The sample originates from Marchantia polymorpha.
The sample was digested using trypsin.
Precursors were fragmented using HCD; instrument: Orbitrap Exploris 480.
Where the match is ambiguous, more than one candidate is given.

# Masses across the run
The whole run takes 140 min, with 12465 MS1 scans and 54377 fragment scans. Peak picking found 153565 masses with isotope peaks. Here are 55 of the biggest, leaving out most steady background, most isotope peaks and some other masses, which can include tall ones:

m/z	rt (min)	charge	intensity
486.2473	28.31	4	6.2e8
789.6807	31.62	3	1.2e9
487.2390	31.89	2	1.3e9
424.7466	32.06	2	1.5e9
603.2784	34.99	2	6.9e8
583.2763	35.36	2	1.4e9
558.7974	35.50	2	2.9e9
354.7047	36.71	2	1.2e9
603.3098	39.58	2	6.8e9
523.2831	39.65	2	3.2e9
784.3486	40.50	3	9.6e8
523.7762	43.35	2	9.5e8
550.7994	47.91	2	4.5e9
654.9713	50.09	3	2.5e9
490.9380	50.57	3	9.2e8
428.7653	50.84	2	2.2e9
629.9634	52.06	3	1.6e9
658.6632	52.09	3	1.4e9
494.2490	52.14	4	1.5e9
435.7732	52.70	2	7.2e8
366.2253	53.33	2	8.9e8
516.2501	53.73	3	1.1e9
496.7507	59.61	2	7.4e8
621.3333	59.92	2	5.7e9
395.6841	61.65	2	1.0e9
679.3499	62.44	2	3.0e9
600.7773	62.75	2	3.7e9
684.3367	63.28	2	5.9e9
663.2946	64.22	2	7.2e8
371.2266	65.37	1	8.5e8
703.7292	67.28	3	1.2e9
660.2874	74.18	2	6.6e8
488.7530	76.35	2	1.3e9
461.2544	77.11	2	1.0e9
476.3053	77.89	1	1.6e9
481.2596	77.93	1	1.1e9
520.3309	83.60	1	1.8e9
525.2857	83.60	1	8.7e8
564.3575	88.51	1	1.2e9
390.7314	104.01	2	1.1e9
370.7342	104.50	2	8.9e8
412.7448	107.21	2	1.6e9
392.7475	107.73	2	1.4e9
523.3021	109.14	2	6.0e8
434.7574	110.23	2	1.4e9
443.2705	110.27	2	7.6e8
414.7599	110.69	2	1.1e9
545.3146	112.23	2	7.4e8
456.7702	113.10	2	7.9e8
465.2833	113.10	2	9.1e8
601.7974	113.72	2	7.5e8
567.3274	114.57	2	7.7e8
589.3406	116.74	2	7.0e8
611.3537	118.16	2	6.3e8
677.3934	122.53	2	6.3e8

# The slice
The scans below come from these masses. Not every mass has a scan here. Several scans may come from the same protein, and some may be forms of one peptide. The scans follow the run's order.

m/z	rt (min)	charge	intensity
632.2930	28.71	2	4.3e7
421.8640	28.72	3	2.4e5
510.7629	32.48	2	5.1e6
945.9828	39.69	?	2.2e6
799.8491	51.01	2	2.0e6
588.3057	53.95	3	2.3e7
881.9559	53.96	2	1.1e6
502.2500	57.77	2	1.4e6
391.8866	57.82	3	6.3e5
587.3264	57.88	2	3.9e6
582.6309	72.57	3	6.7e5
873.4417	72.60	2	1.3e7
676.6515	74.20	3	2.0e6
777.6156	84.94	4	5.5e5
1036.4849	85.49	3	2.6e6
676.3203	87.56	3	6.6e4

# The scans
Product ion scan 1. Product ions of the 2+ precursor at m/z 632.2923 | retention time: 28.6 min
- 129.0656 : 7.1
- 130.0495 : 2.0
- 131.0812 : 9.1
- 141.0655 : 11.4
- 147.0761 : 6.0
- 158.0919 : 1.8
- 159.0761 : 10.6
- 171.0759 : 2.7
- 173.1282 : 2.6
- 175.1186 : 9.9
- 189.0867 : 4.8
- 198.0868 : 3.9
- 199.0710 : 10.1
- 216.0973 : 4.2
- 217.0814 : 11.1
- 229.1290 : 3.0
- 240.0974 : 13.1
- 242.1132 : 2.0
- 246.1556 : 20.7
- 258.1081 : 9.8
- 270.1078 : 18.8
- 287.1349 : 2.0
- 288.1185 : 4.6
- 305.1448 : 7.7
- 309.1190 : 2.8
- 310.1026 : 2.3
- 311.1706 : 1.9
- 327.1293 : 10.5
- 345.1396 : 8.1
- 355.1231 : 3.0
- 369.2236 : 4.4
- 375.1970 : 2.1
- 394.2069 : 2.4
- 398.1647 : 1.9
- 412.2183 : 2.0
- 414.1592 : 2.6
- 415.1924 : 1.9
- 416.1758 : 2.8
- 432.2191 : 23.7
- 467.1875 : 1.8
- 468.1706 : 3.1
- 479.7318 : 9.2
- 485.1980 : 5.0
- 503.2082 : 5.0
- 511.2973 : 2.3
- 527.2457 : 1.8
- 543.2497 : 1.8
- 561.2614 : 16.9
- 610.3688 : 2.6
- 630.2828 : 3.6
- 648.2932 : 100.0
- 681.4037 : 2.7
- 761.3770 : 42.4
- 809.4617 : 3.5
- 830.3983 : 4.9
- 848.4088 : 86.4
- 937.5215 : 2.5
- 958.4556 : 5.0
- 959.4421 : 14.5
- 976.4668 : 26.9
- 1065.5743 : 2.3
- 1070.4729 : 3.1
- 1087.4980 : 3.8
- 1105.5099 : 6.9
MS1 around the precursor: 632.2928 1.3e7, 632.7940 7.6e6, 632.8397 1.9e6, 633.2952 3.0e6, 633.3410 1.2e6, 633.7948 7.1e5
Fragment annotation: y(1) +R 175.1186 | y(2) +A 246.1556 | y(3) +E 375.1970 | y(4) +G 432.2191 | y(5) +E 561.2614 | y(6) +S 648.2932 | y(7) +I 761.3770 | y(8) +S 848.4088 | y(9) +Q 976.4668 | y(10) +E 1105.5099 | b(2) +AS 159.0761 | b(3) +E 288.1185 | b(4) +Q 416.1758 | b(5) +S 503.2082 | y(1)-17 158.0919 | y(2)-17 229.1290 | y(4)-17 415.1924 | y(5)-18 543.2497 | y(6)-18 630.2828 | y(8)-18 830.3983 | y(9)-18 958.4556 | y(9)-17 959.4421 | y(9)-18^2 479.7318 | y(10)-18 1087.4980 | b(2)-18 141.0655 | b(3)-18 270.1078 | b(4)-18 398.1647 | b(5)-18 485.1980 | a(2) 131.0812 | internal SE-28 189.0867 | internal QS-18 198.0868 | internal SE-18 199.0710 | internal QS 216.0973 | internal SE 217.0814 | internal EQ-18 240.0974 | internal EQ 258.1081 | internal SEQ-18 327.1293 | internal SEQ 345.1396
Interpretation: ASEQSISEGEAR (very high, 99%)

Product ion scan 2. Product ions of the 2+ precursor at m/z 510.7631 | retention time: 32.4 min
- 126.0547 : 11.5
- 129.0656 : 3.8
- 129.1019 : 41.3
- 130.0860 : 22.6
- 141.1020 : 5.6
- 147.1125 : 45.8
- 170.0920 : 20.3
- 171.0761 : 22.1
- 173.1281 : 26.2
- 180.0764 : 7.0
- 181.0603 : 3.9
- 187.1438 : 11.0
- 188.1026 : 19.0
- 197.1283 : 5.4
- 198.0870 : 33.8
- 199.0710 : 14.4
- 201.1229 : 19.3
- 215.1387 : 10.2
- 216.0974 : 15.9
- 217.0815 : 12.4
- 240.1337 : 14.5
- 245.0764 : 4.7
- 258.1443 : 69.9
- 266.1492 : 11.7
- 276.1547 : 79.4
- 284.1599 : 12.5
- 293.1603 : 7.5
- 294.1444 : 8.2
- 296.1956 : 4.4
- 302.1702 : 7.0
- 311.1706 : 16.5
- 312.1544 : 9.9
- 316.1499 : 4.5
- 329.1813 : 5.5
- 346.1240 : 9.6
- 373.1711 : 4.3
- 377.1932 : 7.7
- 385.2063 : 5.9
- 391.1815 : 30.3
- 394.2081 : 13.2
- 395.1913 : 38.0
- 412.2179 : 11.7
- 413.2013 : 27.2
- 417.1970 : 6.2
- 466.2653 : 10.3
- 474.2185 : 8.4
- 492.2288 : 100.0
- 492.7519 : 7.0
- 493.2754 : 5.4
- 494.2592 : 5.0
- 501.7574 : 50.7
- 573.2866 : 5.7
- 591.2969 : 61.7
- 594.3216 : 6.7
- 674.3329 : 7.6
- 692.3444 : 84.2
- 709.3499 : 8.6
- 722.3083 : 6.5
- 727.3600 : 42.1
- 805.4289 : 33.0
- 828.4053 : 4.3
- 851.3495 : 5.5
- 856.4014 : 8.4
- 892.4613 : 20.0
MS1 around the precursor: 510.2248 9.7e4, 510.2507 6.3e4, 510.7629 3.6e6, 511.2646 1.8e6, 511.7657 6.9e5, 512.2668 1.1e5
Fragment annotation: y(1) +K 147.1125 | y(2) +E 276.1547 | y(3) +D 391.1815 | y(4) +T 492.2288 | y(5) +V 591.2969 | y(6) +T 692.3444 | y(7) +L 805.4289 | y(8) +S 892.4613 | b(2) +QS 216.0974 | b(3) +L 329.1813 | y(1)-18 129.1019 | y(1)-17 130.0860 | y(2)-18 258.1443 | y(3)-18 373.1711 | y(4)-18 474.2185 | y(5)-18 573.2866 | y(6)-18 674.3329 | y(7)-18^2 394.2081 | b(2)-18 198.0870 | b(2)-17 199.0710 | b(3)-18 311.1706 | b(3)-17 312.1544 | b(4)-18 412.2179 | b(4)-17 413.2013 | b(7)-18 727.3600 | b(8)-18 856.4014 | a(2) 188.1026 | parent-18^2 501.7574 | internal SL-28 173.1281 | internal LT-28 187.1438 | internal LT-18 197.1283 | internal SL 201.1229 | internal LT 215.1387 | internal TD 217.0815 | internal DE 245.0764 | internal SLT-18 284.1599 | internal SLT 302.1702 | internal VTD 316.1499 | internal TDE 346.1240 | internal TVTD 417.1970
Interpretation: QSLTVTDEK (very high, 99%)

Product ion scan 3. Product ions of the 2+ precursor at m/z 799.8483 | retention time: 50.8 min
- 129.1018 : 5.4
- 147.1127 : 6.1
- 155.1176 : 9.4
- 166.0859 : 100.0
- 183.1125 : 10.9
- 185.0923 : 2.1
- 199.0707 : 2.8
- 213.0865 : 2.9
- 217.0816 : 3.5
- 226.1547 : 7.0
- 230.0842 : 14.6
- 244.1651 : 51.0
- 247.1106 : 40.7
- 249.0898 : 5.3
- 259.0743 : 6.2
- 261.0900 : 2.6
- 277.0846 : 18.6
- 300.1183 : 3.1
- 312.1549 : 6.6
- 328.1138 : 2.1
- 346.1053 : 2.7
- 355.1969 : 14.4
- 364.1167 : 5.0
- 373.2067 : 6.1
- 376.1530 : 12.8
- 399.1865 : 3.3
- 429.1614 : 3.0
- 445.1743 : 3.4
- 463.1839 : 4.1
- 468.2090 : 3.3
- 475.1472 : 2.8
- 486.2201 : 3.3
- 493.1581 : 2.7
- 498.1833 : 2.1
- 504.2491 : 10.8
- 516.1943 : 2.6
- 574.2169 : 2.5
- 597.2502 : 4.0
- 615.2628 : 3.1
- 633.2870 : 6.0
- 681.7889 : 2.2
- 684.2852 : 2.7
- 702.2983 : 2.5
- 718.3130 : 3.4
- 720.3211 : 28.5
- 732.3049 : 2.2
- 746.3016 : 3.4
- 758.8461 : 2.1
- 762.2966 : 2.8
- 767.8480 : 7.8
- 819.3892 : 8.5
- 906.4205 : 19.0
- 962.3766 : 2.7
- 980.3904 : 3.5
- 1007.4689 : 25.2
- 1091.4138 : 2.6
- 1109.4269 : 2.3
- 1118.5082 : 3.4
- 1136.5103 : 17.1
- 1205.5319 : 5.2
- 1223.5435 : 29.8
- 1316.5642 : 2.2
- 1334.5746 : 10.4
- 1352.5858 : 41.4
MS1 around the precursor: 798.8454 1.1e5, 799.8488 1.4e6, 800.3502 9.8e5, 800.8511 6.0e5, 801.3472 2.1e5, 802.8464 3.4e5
Fragment annotation: y(1) +K 147.1127 | y(2) +P 244.1651 | y(3) +E 373.2067 | y(4) +M 504.2491 | y(5) +E 633.2870 | y(6) +S 720.3211 | y(7) +V 819.3892 | y(8) +S 906.4205 | y(9) +T 1007.4689 | y(10) +E 1136.5103 | y(11) +S 1223.5435 | y(12) +E 1352.5858 | b(2) +VM[Oxidation] 247.1106 | b(3) +E 376.1530 | b(4) +S 463.1839 | y(1)-18 129.1018 | y(2)-18 226.1547 | y(3)-18 355.1969 | y(10)-18 1118.5082 | y(11)-18 1205.5319 | y(12)-18 1334.5746 | b(2)-64 183.1125 | b(3)-64 312.1549 | b(4)-64 399.1865 | b(4)-18 445.1743 | b(5)-18 574.2169 | b(7)-18 762.2966 | parent-64^2 767.8480 | internal ES-18 199.0707 | internal ES 217.0816 | internal M[Oxidation]E-28 249.0898 | internal M[Oxidation]E-18 259.0743 | internal EM 261.0900 | internal M[Oxidation]E 277.0846 | internal M[Oxidation]ES-18 346.1053 | internal M[Oxidation]ES 364.1167 | internal M[Oxidation]ESE 493.1581
Interpretation: VM[Oxidation]ESETSVSEMEPK (very high, 99%)

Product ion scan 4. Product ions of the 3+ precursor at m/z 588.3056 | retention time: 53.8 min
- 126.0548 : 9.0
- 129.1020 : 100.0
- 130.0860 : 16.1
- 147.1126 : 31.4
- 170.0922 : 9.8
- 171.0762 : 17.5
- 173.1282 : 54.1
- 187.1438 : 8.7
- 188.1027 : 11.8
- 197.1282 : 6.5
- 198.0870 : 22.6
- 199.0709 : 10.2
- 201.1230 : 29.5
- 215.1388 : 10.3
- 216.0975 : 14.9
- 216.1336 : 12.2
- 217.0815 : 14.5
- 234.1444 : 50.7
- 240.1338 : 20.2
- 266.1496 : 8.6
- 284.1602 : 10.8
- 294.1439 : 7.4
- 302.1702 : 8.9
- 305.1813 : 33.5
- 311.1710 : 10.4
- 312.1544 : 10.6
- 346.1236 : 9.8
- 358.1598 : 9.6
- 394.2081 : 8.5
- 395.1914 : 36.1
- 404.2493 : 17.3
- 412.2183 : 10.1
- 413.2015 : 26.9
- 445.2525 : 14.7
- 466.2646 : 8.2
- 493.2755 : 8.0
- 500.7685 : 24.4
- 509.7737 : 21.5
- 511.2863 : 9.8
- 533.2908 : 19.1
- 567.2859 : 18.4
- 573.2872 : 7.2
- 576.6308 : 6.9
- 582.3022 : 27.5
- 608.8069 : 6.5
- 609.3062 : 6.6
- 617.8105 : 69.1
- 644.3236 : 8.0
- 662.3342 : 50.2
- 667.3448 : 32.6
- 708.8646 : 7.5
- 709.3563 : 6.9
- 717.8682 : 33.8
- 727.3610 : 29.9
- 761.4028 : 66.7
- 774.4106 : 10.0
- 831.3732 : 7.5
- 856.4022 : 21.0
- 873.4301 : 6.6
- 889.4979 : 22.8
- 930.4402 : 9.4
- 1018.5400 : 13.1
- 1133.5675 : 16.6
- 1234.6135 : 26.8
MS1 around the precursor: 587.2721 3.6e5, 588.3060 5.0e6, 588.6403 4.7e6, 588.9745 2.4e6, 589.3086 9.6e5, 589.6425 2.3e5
Relative to scan 2, this peptide measures about 742.38 Da heavier. Recurring here: that scan's b(2) and y(1). Shifted by that mass: that scan's y(2) to 1018.5400 (y(9) here), y(3) to 1133.5675 (y(10) here), y(4) to 1234.6135 (y(11) here).
Fragment annotation: y(1) +K 147.1126 | y(2) +S 234.1444 | y(3) +A 305.1813 | y(4) +V 404.2493 | y(5) +E 533.2908 | y(6) +E 662.3342 | y(7) +V 761.4028 | y(8) +K 889.4979 | y(8)^2 445.2525 | y(9) +E 1018.5400 | y(9)^2 509.7737 | y(10) +D 1133.5675 | y(10)^2 567.2859 | y(11) +T 1234.6135 | y(11)^2 617.8105 | y(12)^2 +V 667.3448 | y(13)^2 +T 717.8682 | y(14)^2 +L 774.4106 | b(2) +QS 216.0975 | y(1)-18 129.1020 | y(1)-17 130.0860 | y(2)-18 216.1336 | y(6)-18 644.3236 | y(9)-18^2 500.7685 | y(11)-18^2 608.8069 | y(13)-18^2 708.8646 | y(13)-17^2 709.3563 | b(2)-18 198.0870 | b(2)-17 199.0709 | b(3)-18 311.1710 | b(3)-17 312.1544 | b(4)-18 412.2183 | b(4)-17 413.2015 | b(5)-18 511.2863 | b(7)-18 727.3610 | b(8)-18 856.4022 | a(2) 188.1027 | parent-18^3 582.3022 | internal SL-28 173.1282 | internal LT-28 187.1438 | internal LT-18 197.1282 | internal SL 201.1230 | internal LT 215.1388 | internal TD 217.0815 | internal SLT-18 284.1602 | internal SLT 302.1702 | internal TDE 346.1236 | internal VEE 358.1598 | y(11)-18^2+i 609.3062
Interpretation: QSLTVTDEKVEEVASK (very high, 99%)

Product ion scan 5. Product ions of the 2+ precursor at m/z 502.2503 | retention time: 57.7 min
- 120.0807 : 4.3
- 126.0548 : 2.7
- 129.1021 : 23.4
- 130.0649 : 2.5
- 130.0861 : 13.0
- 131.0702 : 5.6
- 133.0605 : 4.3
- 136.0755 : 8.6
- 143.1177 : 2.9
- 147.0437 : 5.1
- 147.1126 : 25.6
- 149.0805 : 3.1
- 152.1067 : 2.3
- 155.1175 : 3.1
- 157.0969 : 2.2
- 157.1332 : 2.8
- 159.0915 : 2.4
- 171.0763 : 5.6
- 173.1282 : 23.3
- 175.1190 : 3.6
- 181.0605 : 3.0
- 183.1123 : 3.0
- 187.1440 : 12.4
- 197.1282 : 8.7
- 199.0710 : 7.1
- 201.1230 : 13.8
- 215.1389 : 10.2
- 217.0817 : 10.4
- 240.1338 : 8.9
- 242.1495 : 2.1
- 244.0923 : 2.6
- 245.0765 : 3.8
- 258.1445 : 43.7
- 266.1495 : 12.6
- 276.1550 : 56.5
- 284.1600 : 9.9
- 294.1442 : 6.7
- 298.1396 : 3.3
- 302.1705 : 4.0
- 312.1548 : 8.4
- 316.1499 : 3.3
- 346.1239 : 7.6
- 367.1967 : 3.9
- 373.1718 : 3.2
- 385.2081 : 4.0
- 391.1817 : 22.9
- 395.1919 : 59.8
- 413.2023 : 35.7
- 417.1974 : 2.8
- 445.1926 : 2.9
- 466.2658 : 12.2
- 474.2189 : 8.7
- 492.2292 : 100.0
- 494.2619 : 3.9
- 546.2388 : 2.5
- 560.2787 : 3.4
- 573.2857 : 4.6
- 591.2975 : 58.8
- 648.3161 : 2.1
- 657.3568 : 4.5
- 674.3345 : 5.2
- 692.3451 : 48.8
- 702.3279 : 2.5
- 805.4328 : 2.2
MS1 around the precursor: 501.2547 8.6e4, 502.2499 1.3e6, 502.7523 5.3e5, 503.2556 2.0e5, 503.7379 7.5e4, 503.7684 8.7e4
Against scan 2, this peptide measures about 17.03 Da lighter. Shared peaks include scan 2's y(1), y(2), y(3), y(4), y(5), y(6) and y(7). Shifted by that mass: that scan's b(2) to 199.0710, b(3) to 312.1548.
Fragment annotation: y(1) +K 147.1126 | y(2) +E 276.1550 | y(3) +D 391.1817 | y(4) +T 492.2292 | y(5) +V 591.2975 | y(6) +T 692.3451 | y(7) +L 805.4328 | b(2) +[Gln->pyro-Glu]-QS 199.0710 | b(3) +L 312.1548 | b(4) +T 413.2023 | y(1)-18 129.1021 | y(1)-17 130.0861 | y(2)-18 258.1445 | y(3)-18 373.1718 | y(4)-18 474.2189 | y(5)-18 573.2857 | y(6)-18 674.3345 | b(2)-18 181.0605 | b(3)-18 294.1442 | b(4)-18 395.1919 | b(5)-18 494.2619 | a(2) 171.0763 | a(3) 284.1600 | a(4) 385.2081 | internal SL-28 173.1282 | internal SL-18 183.1123 | internal LT-28 187.1440 | internal LT-18 197.1282 | internal SL 201.1230 | internal LT 215.1389 | internal TD 217.0817 | internal DE 245.0765 | internal VTD-18 298.1396 | internal SLT 302.1705 | internal VTD 316.1499 | internal TDE 346.1239 | internal TVTD 417.1974 | internal VTDE 445.1926
Interpretation: [Gln->pyro-Glu]-QSLTVTDEK (very high, 99%)

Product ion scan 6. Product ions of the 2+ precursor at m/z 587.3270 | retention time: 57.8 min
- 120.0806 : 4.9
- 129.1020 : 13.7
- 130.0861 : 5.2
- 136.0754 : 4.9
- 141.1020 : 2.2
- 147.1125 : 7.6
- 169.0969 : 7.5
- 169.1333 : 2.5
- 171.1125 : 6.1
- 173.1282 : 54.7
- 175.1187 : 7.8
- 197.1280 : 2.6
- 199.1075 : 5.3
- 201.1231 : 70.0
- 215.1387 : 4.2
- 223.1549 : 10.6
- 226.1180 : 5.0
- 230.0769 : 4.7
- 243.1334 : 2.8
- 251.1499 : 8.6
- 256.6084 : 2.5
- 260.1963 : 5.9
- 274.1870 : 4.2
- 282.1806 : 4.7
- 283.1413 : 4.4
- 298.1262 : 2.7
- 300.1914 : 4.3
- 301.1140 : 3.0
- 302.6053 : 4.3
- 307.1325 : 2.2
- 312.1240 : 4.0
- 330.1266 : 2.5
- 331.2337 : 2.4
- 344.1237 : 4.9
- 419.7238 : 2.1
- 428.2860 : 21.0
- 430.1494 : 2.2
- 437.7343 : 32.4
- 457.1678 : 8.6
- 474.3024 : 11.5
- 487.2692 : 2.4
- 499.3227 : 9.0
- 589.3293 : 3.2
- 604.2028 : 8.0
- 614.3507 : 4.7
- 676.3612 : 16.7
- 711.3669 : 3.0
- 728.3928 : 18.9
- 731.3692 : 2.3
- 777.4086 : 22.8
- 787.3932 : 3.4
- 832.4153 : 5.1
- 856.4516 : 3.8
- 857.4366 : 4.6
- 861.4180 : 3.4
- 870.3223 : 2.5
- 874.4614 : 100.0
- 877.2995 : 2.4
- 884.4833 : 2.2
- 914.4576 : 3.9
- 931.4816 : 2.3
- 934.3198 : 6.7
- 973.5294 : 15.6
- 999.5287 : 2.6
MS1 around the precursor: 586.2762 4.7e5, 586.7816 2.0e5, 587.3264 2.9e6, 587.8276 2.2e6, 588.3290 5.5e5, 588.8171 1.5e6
Fragment annotation: y(1) +R 175.1187 | y(2) +V 274.1870 | y(4) +SL 474.3024 | y(5) +D 589.3293 | y(6) +S 676.3612 | y(7) +T 777.4086 | y(8) +P 874.4614 | y(8)^2 437.7343 | y(9) +V 973.5294 | y(9)^2 487.2692 | b(2) +TV 201.1231 | b(3) +V 300.1914 | b(10) 999.5287 | y(8)-18 856.4516 | y(8)-17 857.4366 | b(3)-18 282.1806 | a(2) 173.1282 | internal VP-28 169.1333 | internal PT-28 171.1125 | internal VP 197.1280 | internal PT 199.1075
Interpretation: TVVPTSDSLVR (very high, 99%)

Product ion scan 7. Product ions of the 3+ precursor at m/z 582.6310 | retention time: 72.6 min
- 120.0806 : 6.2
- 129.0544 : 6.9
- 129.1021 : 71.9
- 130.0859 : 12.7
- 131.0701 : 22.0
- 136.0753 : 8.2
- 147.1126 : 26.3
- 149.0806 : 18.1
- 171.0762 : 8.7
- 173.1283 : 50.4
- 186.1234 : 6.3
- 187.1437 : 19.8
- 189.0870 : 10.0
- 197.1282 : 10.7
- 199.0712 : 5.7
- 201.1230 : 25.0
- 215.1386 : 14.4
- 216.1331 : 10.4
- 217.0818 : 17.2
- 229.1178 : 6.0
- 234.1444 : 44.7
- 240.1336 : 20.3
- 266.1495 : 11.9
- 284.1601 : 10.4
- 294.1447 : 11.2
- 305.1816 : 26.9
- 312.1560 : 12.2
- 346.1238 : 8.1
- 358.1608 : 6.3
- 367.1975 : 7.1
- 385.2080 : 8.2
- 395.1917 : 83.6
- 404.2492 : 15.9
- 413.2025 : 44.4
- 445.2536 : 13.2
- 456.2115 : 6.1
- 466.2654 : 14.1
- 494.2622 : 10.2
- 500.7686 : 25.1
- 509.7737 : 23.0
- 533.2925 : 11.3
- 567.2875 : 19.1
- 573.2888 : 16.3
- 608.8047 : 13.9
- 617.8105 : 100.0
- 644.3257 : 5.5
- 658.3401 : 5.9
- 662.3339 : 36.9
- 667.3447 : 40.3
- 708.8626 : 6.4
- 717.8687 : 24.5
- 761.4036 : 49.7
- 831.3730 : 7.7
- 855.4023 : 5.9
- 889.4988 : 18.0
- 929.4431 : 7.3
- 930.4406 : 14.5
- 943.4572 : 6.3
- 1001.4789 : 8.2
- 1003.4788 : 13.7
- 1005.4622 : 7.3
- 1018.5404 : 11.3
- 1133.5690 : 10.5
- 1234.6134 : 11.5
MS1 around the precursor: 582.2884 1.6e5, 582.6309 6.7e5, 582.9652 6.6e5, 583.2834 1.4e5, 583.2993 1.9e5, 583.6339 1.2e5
Relative to scan 4, the neutral mass is about 17.02 Da lighter. Recurring here: that scan's y(9), y(9)^2, y(10), y(10)^2, y(11), y(11)^2, y(12)^2 and y(13)^2. Moved by the same mass: scan 4's b(2) to 199.0712.
Fragment annotation: y(1) +K 147.1126 | y(2) +S 234.1444 | y(3) +A 305.1816 | y(4) +V 404.2492 | y(5) +E 533.2925 | y(6) +E 662.3339 | y(7) +V 761.4036 | y(8) +K 889.4988 | y(8)^2 445.2536 | y(9) +E 1018.5404 | y(9)^2 509.7737 | y(10) +D 1133.5690 | y(10)^2 567.2875 | y(11) +T 1234.6134 | y(11)^2 617.8105 | y(12)^2 +V 667.3447 | y(13)^2 +T 717.8687 | b(2) +[Gln->pyro-Glu]-QS 199.0712 | b(3) +L 312.1560 | b(4) +T 413.2025 | y(1)-18 129.1021 | y(1)-17 130.0859 | y(2)-18 216.1331 | y(6)-18 644.3257 | y(9)-18^2 500.7686 | y(11)-18^2 608.8047 | y(12)-18^2 658.3401 | y(13)-18^2 708.8626 | b(3)-18 294.1447 | b(4)-18 395.1917 | b(5)-18 494.2622 | a(2) 171.0762 | a(3) 284.1601 | a(4) 385.2080 | internal SL-28 173.1283 | internal LT-28 187.1437 | internal TD-28 189.0870 | internal LT-18 197.1282 | internal SL 201.1230 | internal LT 215.1386 | internal TD 217.0818 | internal VE 229.1178 | internal TDE 346.1238 | internal VEE 358.1608
Interpretation: [Gln->pyro-Glu]-QSLTVTDEKVEEVASK (very high, 99%)

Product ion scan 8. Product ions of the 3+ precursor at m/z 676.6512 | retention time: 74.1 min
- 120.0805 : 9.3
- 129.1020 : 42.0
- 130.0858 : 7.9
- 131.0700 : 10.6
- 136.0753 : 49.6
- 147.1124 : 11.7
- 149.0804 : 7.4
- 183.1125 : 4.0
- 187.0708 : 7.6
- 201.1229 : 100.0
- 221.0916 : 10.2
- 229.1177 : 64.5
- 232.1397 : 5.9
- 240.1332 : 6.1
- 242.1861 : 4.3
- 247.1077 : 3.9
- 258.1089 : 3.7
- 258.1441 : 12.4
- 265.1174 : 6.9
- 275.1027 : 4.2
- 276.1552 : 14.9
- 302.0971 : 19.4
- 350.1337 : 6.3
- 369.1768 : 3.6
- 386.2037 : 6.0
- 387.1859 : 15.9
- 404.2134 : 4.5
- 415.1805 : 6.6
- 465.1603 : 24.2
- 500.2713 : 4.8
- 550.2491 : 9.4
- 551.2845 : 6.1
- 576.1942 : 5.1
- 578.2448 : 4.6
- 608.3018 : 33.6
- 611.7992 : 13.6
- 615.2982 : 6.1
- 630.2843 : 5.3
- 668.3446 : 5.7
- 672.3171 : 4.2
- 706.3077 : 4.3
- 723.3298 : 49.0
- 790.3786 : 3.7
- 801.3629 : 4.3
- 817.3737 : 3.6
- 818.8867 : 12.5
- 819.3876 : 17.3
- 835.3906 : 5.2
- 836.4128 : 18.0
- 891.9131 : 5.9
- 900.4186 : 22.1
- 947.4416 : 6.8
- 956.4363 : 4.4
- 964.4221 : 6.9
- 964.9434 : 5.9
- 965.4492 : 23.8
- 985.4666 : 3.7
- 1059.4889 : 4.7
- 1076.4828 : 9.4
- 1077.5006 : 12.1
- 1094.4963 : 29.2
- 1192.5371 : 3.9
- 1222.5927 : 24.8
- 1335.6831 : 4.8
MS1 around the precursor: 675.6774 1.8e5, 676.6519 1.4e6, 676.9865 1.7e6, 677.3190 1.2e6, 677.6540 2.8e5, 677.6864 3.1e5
Fragment annotation: y(1) +K 147.1124 | y(2) +E 276.1552 | y(3) +Q 404.2134 | y(4) +F 551.2845 | y(5) +G 608.3018 | y(6) +N[Deamidated] 723.3298 | y(7) +L 836.4128 | y(8) +E 965.4492 | y(9) +E 1094.4963 | y(10) +K 1222.5927 | y(10)^2 611.7992 | y(11) +I 1335.6831 | y(11)^2 668.3446 | y(13)^2 +ED 790.3786 | y(14)^2 +G 818.8867 | y(15)^2 +Y 900.4186 | y(16)^2 +E 964.9434 | b(2) +VE 229.1177 | b(5) +YGE 578.2448 | b(10) 1192.5371 | y(1)-18 129.1020 | y(1)-17 130.0858 | y(2)-18 258.1441 | y(3)-18 386.2037 | y(3)-17 387.1859 | y(6)-17 706.3077 | y(7)-17 819.3876 | y(8)-18 947.4416 | y(9)-18 1076.4828 | y(15)-17^2 891.9131 | y(16)-17^2 956.4363 | a(2) 201.1229 | a(5) 550.2491 | internal GE 187.0708 | internal YG 221.0916 | internal IK 242.1861 | internal QE 258.1089 | internal GED 302.0971 | internal EYG 350.1337 | internal GEDI 415.1805 | internal YGED 465.1603 | internal IKEE 500.2713 | immonium F 120.0805 | immonium Y 136.0753
Interpretation: VEYGEDIKEELN[Deamidated]GFQEK (very high, 99%)

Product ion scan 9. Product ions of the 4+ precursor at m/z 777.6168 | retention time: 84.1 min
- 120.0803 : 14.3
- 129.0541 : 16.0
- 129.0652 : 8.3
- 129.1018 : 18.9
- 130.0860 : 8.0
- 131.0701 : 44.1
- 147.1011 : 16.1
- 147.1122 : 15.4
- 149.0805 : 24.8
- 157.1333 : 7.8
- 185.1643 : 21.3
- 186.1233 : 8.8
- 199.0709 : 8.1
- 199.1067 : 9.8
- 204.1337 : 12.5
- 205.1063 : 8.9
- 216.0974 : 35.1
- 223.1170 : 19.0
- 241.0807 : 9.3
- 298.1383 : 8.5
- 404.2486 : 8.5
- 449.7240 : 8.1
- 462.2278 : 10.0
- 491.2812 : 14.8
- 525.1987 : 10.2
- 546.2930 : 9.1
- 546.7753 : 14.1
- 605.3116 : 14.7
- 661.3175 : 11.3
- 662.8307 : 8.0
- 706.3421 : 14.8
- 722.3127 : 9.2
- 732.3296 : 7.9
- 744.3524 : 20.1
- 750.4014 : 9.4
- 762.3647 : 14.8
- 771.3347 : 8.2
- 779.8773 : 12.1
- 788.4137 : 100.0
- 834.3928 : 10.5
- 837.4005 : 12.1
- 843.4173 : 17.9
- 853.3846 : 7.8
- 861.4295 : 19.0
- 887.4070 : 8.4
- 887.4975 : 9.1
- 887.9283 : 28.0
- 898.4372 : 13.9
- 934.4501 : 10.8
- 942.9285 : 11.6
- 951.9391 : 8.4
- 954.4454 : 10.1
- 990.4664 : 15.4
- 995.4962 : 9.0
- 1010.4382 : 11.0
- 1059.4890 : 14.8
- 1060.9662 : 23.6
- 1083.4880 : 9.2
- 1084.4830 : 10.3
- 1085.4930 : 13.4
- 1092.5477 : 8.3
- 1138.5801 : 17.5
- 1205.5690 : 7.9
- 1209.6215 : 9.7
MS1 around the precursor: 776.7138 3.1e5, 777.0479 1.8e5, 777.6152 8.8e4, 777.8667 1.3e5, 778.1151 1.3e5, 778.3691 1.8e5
Fragment annotation: y(1) +K 147.1122 | y(2) +G 204.1337 | y(4) +SL 404.2486 | y(5) +S 491.2812 | y(8) +PAE 788.4137 | y(12) 1138.5801 | y(13) +A 1209.6215 | y(13)^2 605.3116 | y(14)^2 +D 662.8307 | y(15)^2 +S 706.3421 | y(16)^2 +F 779.8773 | y(19)^2 +ETN 951.9391 | y(21)^2 +SQ 1059.4890 | b(5) 546.2930 | b(6) +D 661.3175 | b(7) +T 762.3647 | b(8) +V 861.4295 | b(9) +E 990.4664 | b(11) +SQ 1205.5690 | y(1)-18 129.1018 | y(1)-17 130.0860 | y(2)-18 186.1233 | y(19)-18^2 942.9285 | b(7)-18 744.3524 | b(8)-18 843.4173 | internal AG 129.0652 | internal PT 199.1067 | internal SQ 216.0974 | internal PAE 298.1383 | immonium F 120.0803
Interpretation: FPTTVDTVESQETNFSDAGGHVPAESSLGK (very high, 98%)

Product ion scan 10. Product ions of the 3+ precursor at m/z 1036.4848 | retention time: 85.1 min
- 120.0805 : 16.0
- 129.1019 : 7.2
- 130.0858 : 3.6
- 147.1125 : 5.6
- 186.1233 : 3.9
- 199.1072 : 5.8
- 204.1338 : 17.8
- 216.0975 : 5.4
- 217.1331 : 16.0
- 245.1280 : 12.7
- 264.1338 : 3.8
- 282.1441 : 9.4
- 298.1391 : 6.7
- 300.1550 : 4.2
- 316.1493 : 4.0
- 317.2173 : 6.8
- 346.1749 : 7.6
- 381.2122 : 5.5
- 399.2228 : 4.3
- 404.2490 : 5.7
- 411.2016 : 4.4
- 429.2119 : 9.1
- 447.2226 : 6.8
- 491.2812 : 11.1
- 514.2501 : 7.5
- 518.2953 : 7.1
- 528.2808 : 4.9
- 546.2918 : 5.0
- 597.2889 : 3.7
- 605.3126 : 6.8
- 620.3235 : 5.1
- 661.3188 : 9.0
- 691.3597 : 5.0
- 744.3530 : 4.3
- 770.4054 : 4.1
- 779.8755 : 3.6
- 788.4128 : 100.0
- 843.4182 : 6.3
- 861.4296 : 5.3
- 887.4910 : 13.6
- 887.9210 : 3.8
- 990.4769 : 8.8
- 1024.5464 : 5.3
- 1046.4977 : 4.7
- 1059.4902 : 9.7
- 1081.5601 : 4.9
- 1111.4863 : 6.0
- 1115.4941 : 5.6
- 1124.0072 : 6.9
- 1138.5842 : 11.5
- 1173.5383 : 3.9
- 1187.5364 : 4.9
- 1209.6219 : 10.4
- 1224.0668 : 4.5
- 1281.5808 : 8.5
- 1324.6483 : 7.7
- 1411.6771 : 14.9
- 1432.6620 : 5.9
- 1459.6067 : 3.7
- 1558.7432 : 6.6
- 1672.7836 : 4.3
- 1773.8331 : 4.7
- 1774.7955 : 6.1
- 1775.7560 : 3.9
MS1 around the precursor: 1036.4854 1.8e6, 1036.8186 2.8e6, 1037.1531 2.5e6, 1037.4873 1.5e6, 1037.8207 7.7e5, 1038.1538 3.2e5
The same neutral mass as scan 9, at another charge. The peaks in common include that scan's y(4), y(5), y(8), y(12), y(13), y(13)^2, y(16)^2 and y(21)^2.
Fragment annotation: y(1) +K 147.1125 | y(2) +G 204.1338 | y(3) +L 317.2173 | y(4) +S 404.2490 | y(5) +S 491.2812 | y(6) +E 620.3235 | y(7) +A 691.3597 | y(8) +P 788.4128 | y(10) +HV 1024.5464 | y(11) +G 1081.5601 | y(12) +G 1138.5842 | y(13) +A 1209.6219 | y(13)^2 605.3126 | y(14) +D 1324.6483 | y(15) +S 1411.6771 | y(16) +F 1558.7432 | y(16)^2 779.8755 | y(17) +N 1672.7836 | y(18) +T 1773.8331 | y(21)^2 +SQE 1059.4902 | y(22)^2 +E 1124.0072 | y(23)^2 +V 1173.5383 | y(24)^2 +T 1224.0668 | y(25)^2 +D 1281.5808 | b(2) +FP 245.1280 | b(3) +T 346.1749 | b(4) +T 447.2226 | b(5) +V 546.2918 | b(6) +D 661.3188 | b(8) +TV 861.4296 | b(9) +E 990.4769 | y(1)-18 129.1019 | y(1)-17 130.0858 | y(2)-18 186.1233 | y(8)-18 770.4054 | y(22)-17^2 1115.4941 | b(4)-18 429.2119 | b(5)-18 528.2808 | b(7)-18 744.3530 | b(8)-18 843.4182 | a(2) 217.1331 | a(5) 518.2953 | internal PT 199.1072 | internal SQ 216.0975 | internal PTT-18 282.1441 | internal PAE 298.1391 | internal PTT 300.1550 | internal TVD 316.1493 | internal PTTV 399.2228 | internal PTTVD 514.2501 | immonium F 120.0805
Interpretation: FPTTVDTVESQETNFSDAGGHVPAESSLGK (very high, 99%)

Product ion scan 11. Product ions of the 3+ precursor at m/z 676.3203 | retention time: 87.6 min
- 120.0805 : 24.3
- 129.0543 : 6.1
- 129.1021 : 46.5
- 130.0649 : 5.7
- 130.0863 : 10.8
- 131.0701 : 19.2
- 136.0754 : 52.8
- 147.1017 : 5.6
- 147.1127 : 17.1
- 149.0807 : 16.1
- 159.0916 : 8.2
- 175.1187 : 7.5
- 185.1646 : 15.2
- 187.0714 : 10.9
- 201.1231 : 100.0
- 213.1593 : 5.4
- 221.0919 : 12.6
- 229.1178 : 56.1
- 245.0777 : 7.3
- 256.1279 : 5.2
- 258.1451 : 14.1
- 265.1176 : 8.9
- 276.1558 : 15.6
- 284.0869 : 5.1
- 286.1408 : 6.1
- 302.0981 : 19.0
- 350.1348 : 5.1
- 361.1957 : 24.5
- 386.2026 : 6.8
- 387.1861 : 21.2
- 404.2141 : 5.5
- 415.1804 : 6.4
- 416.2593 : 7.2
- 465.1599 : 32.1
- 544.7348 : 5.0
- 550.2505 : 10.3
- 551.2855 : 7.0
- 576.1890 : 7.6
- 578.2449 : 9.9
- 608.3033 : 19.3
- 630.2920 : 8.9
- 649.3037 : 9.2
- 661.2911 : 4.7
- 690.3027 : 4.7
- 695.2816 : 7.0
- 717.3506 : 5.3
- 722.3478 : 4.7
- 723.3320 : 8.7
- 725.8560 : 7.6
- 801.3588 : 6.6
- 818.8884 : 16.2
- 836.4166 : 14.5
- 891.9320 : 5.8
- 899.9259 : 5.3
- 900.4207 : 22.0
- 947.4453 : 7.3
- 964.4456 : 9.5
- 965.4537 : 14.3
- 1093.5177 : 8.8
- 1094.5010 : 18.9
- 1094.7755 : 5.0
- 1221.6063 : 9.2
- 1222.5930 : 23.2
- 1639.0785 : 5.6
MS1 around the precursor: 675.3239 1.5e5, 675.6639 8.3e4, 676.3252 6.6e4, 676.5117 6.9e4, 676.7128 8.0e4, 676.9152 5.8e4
Relative to scan 8, this peptide measures about 0.99 Da lighter. Recurring here: that scan's b(2), b(5), y(1), y(2), y(3), y(4) and y(5). Moved by the same mass, divided by the ion's charge: scan 8's y(6) to 722.3478, y(9) to 1093.5177, y(10) to 1221.6063, y(15)^2 to 899.9259, y(16)^2 to 964.4456.
Fragment annotation: y(1) +K 147.1127 | y(2) +E 276.1558 | y(3) +Q 404.2141 | y(4) +F 551.2855 | y(5) +G 608.3033 | y(6) +N 722.3478 | y(9) +EEL 1093.5177 | y(10) +K 1221.6063 | y(15)^2 899.9259 | y(16)^2 +E 964.4456 | b(2) +VE 229.1178 | b(5) +YGE 578.2449 | y(1)-18 129.1021 | y(1)-17 130.0863 | y(2)-18 258.1451 | y(3)-18 386.2026 | y(3)-17 387.1861 | y(8)-17 947.4453 | a(2) 201.1231 | a(5) 550.2505 | internal GE 187.0714 | internal YG 221.0919 | internal ED 245.0777 | internal GED-18 284.0869 | internal GED 302.0981 | internal EYG 350.1348 | internal GEDI 415.1804 | internal YGED 465.1599 | immonium F 120.0805 | immonium Y 136.0754
Interpretation: VEYGEDIKEELNGFQEK (very high, 99%)

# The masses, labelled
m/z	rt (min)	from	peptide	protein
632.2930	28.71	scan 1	ASEQSISEGEAR	Uncharacterized protein (A0A176VCA7)
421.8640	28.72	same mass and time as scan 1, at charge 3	ASEQSISEGEAR	Uncharacterized protein (A0A176VCA7)
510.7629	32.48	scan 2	QSLTVTDEK	Uncharacterized protein (A0A176VCA7)
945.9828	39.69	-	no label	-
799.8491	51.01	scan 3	VM[Oxidation]ESETSVSEMEPK	Uncharacterized protein (A0A176VCA7)
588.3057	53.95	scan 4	QSLTVTDEKVEEVASK	Uncharacterized protein (A0A176VCA7)
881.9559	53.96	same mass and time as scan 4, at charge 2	QSLTVTDEKVEEVASK	Uncharacterized protein (A0A176VCA7)
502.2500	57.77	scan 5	[Gln->pyro-Glu]-QSLTVTDEK	Uncharacterized protein (A0A176VCA7)
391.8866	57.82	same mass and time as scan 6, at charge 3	TVVPTSDSLVR	Uncharacterized protein (A0A176VCA7)
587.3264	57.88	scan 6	TVVPTSDSLVR	Uncharacterized protein (A0A176VCA7)
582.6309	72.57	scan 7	[Gln->pyro-Glu]-QSLTVTDEKVEEVASK	Uncharacterized protein (A0A176VCA7)
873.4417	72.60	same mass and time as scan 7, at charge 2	[Gln->pyro-Glu]-QSLTVTDEKVEEVASK	Uncharacterized protein (A0A176VCA7)
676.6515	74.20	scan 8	VEYGEDIKEELN[Deamidated]GFQEK	Uncharacterized protein (A0A176VCA7)
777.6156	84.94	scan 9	FPTTVDTVESQETNFSDAGGHVPAESSLGK	Uncharacterized protein (A0A176VCA7)
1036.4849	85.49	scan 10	FPTTVDTVESQETNFSDAGGHVPAESSLGK	Uncharacterized protein (A0A176VCA7)
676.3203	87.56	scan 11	VEYGEDIKEELNGFQEK	Uncharacterized protein (A0A176VCA7)

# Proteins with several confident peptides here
- Scans 1, 2, 3, 4, 5, 6, 7, 8, 9, 10 and 11: 7 peptides of Uncharacterized protein (AXG93_163s1270, A0A176VCA7). These scans cover residues 654-670, 718-728, 734-761 and 788-831 of its 1384 residues.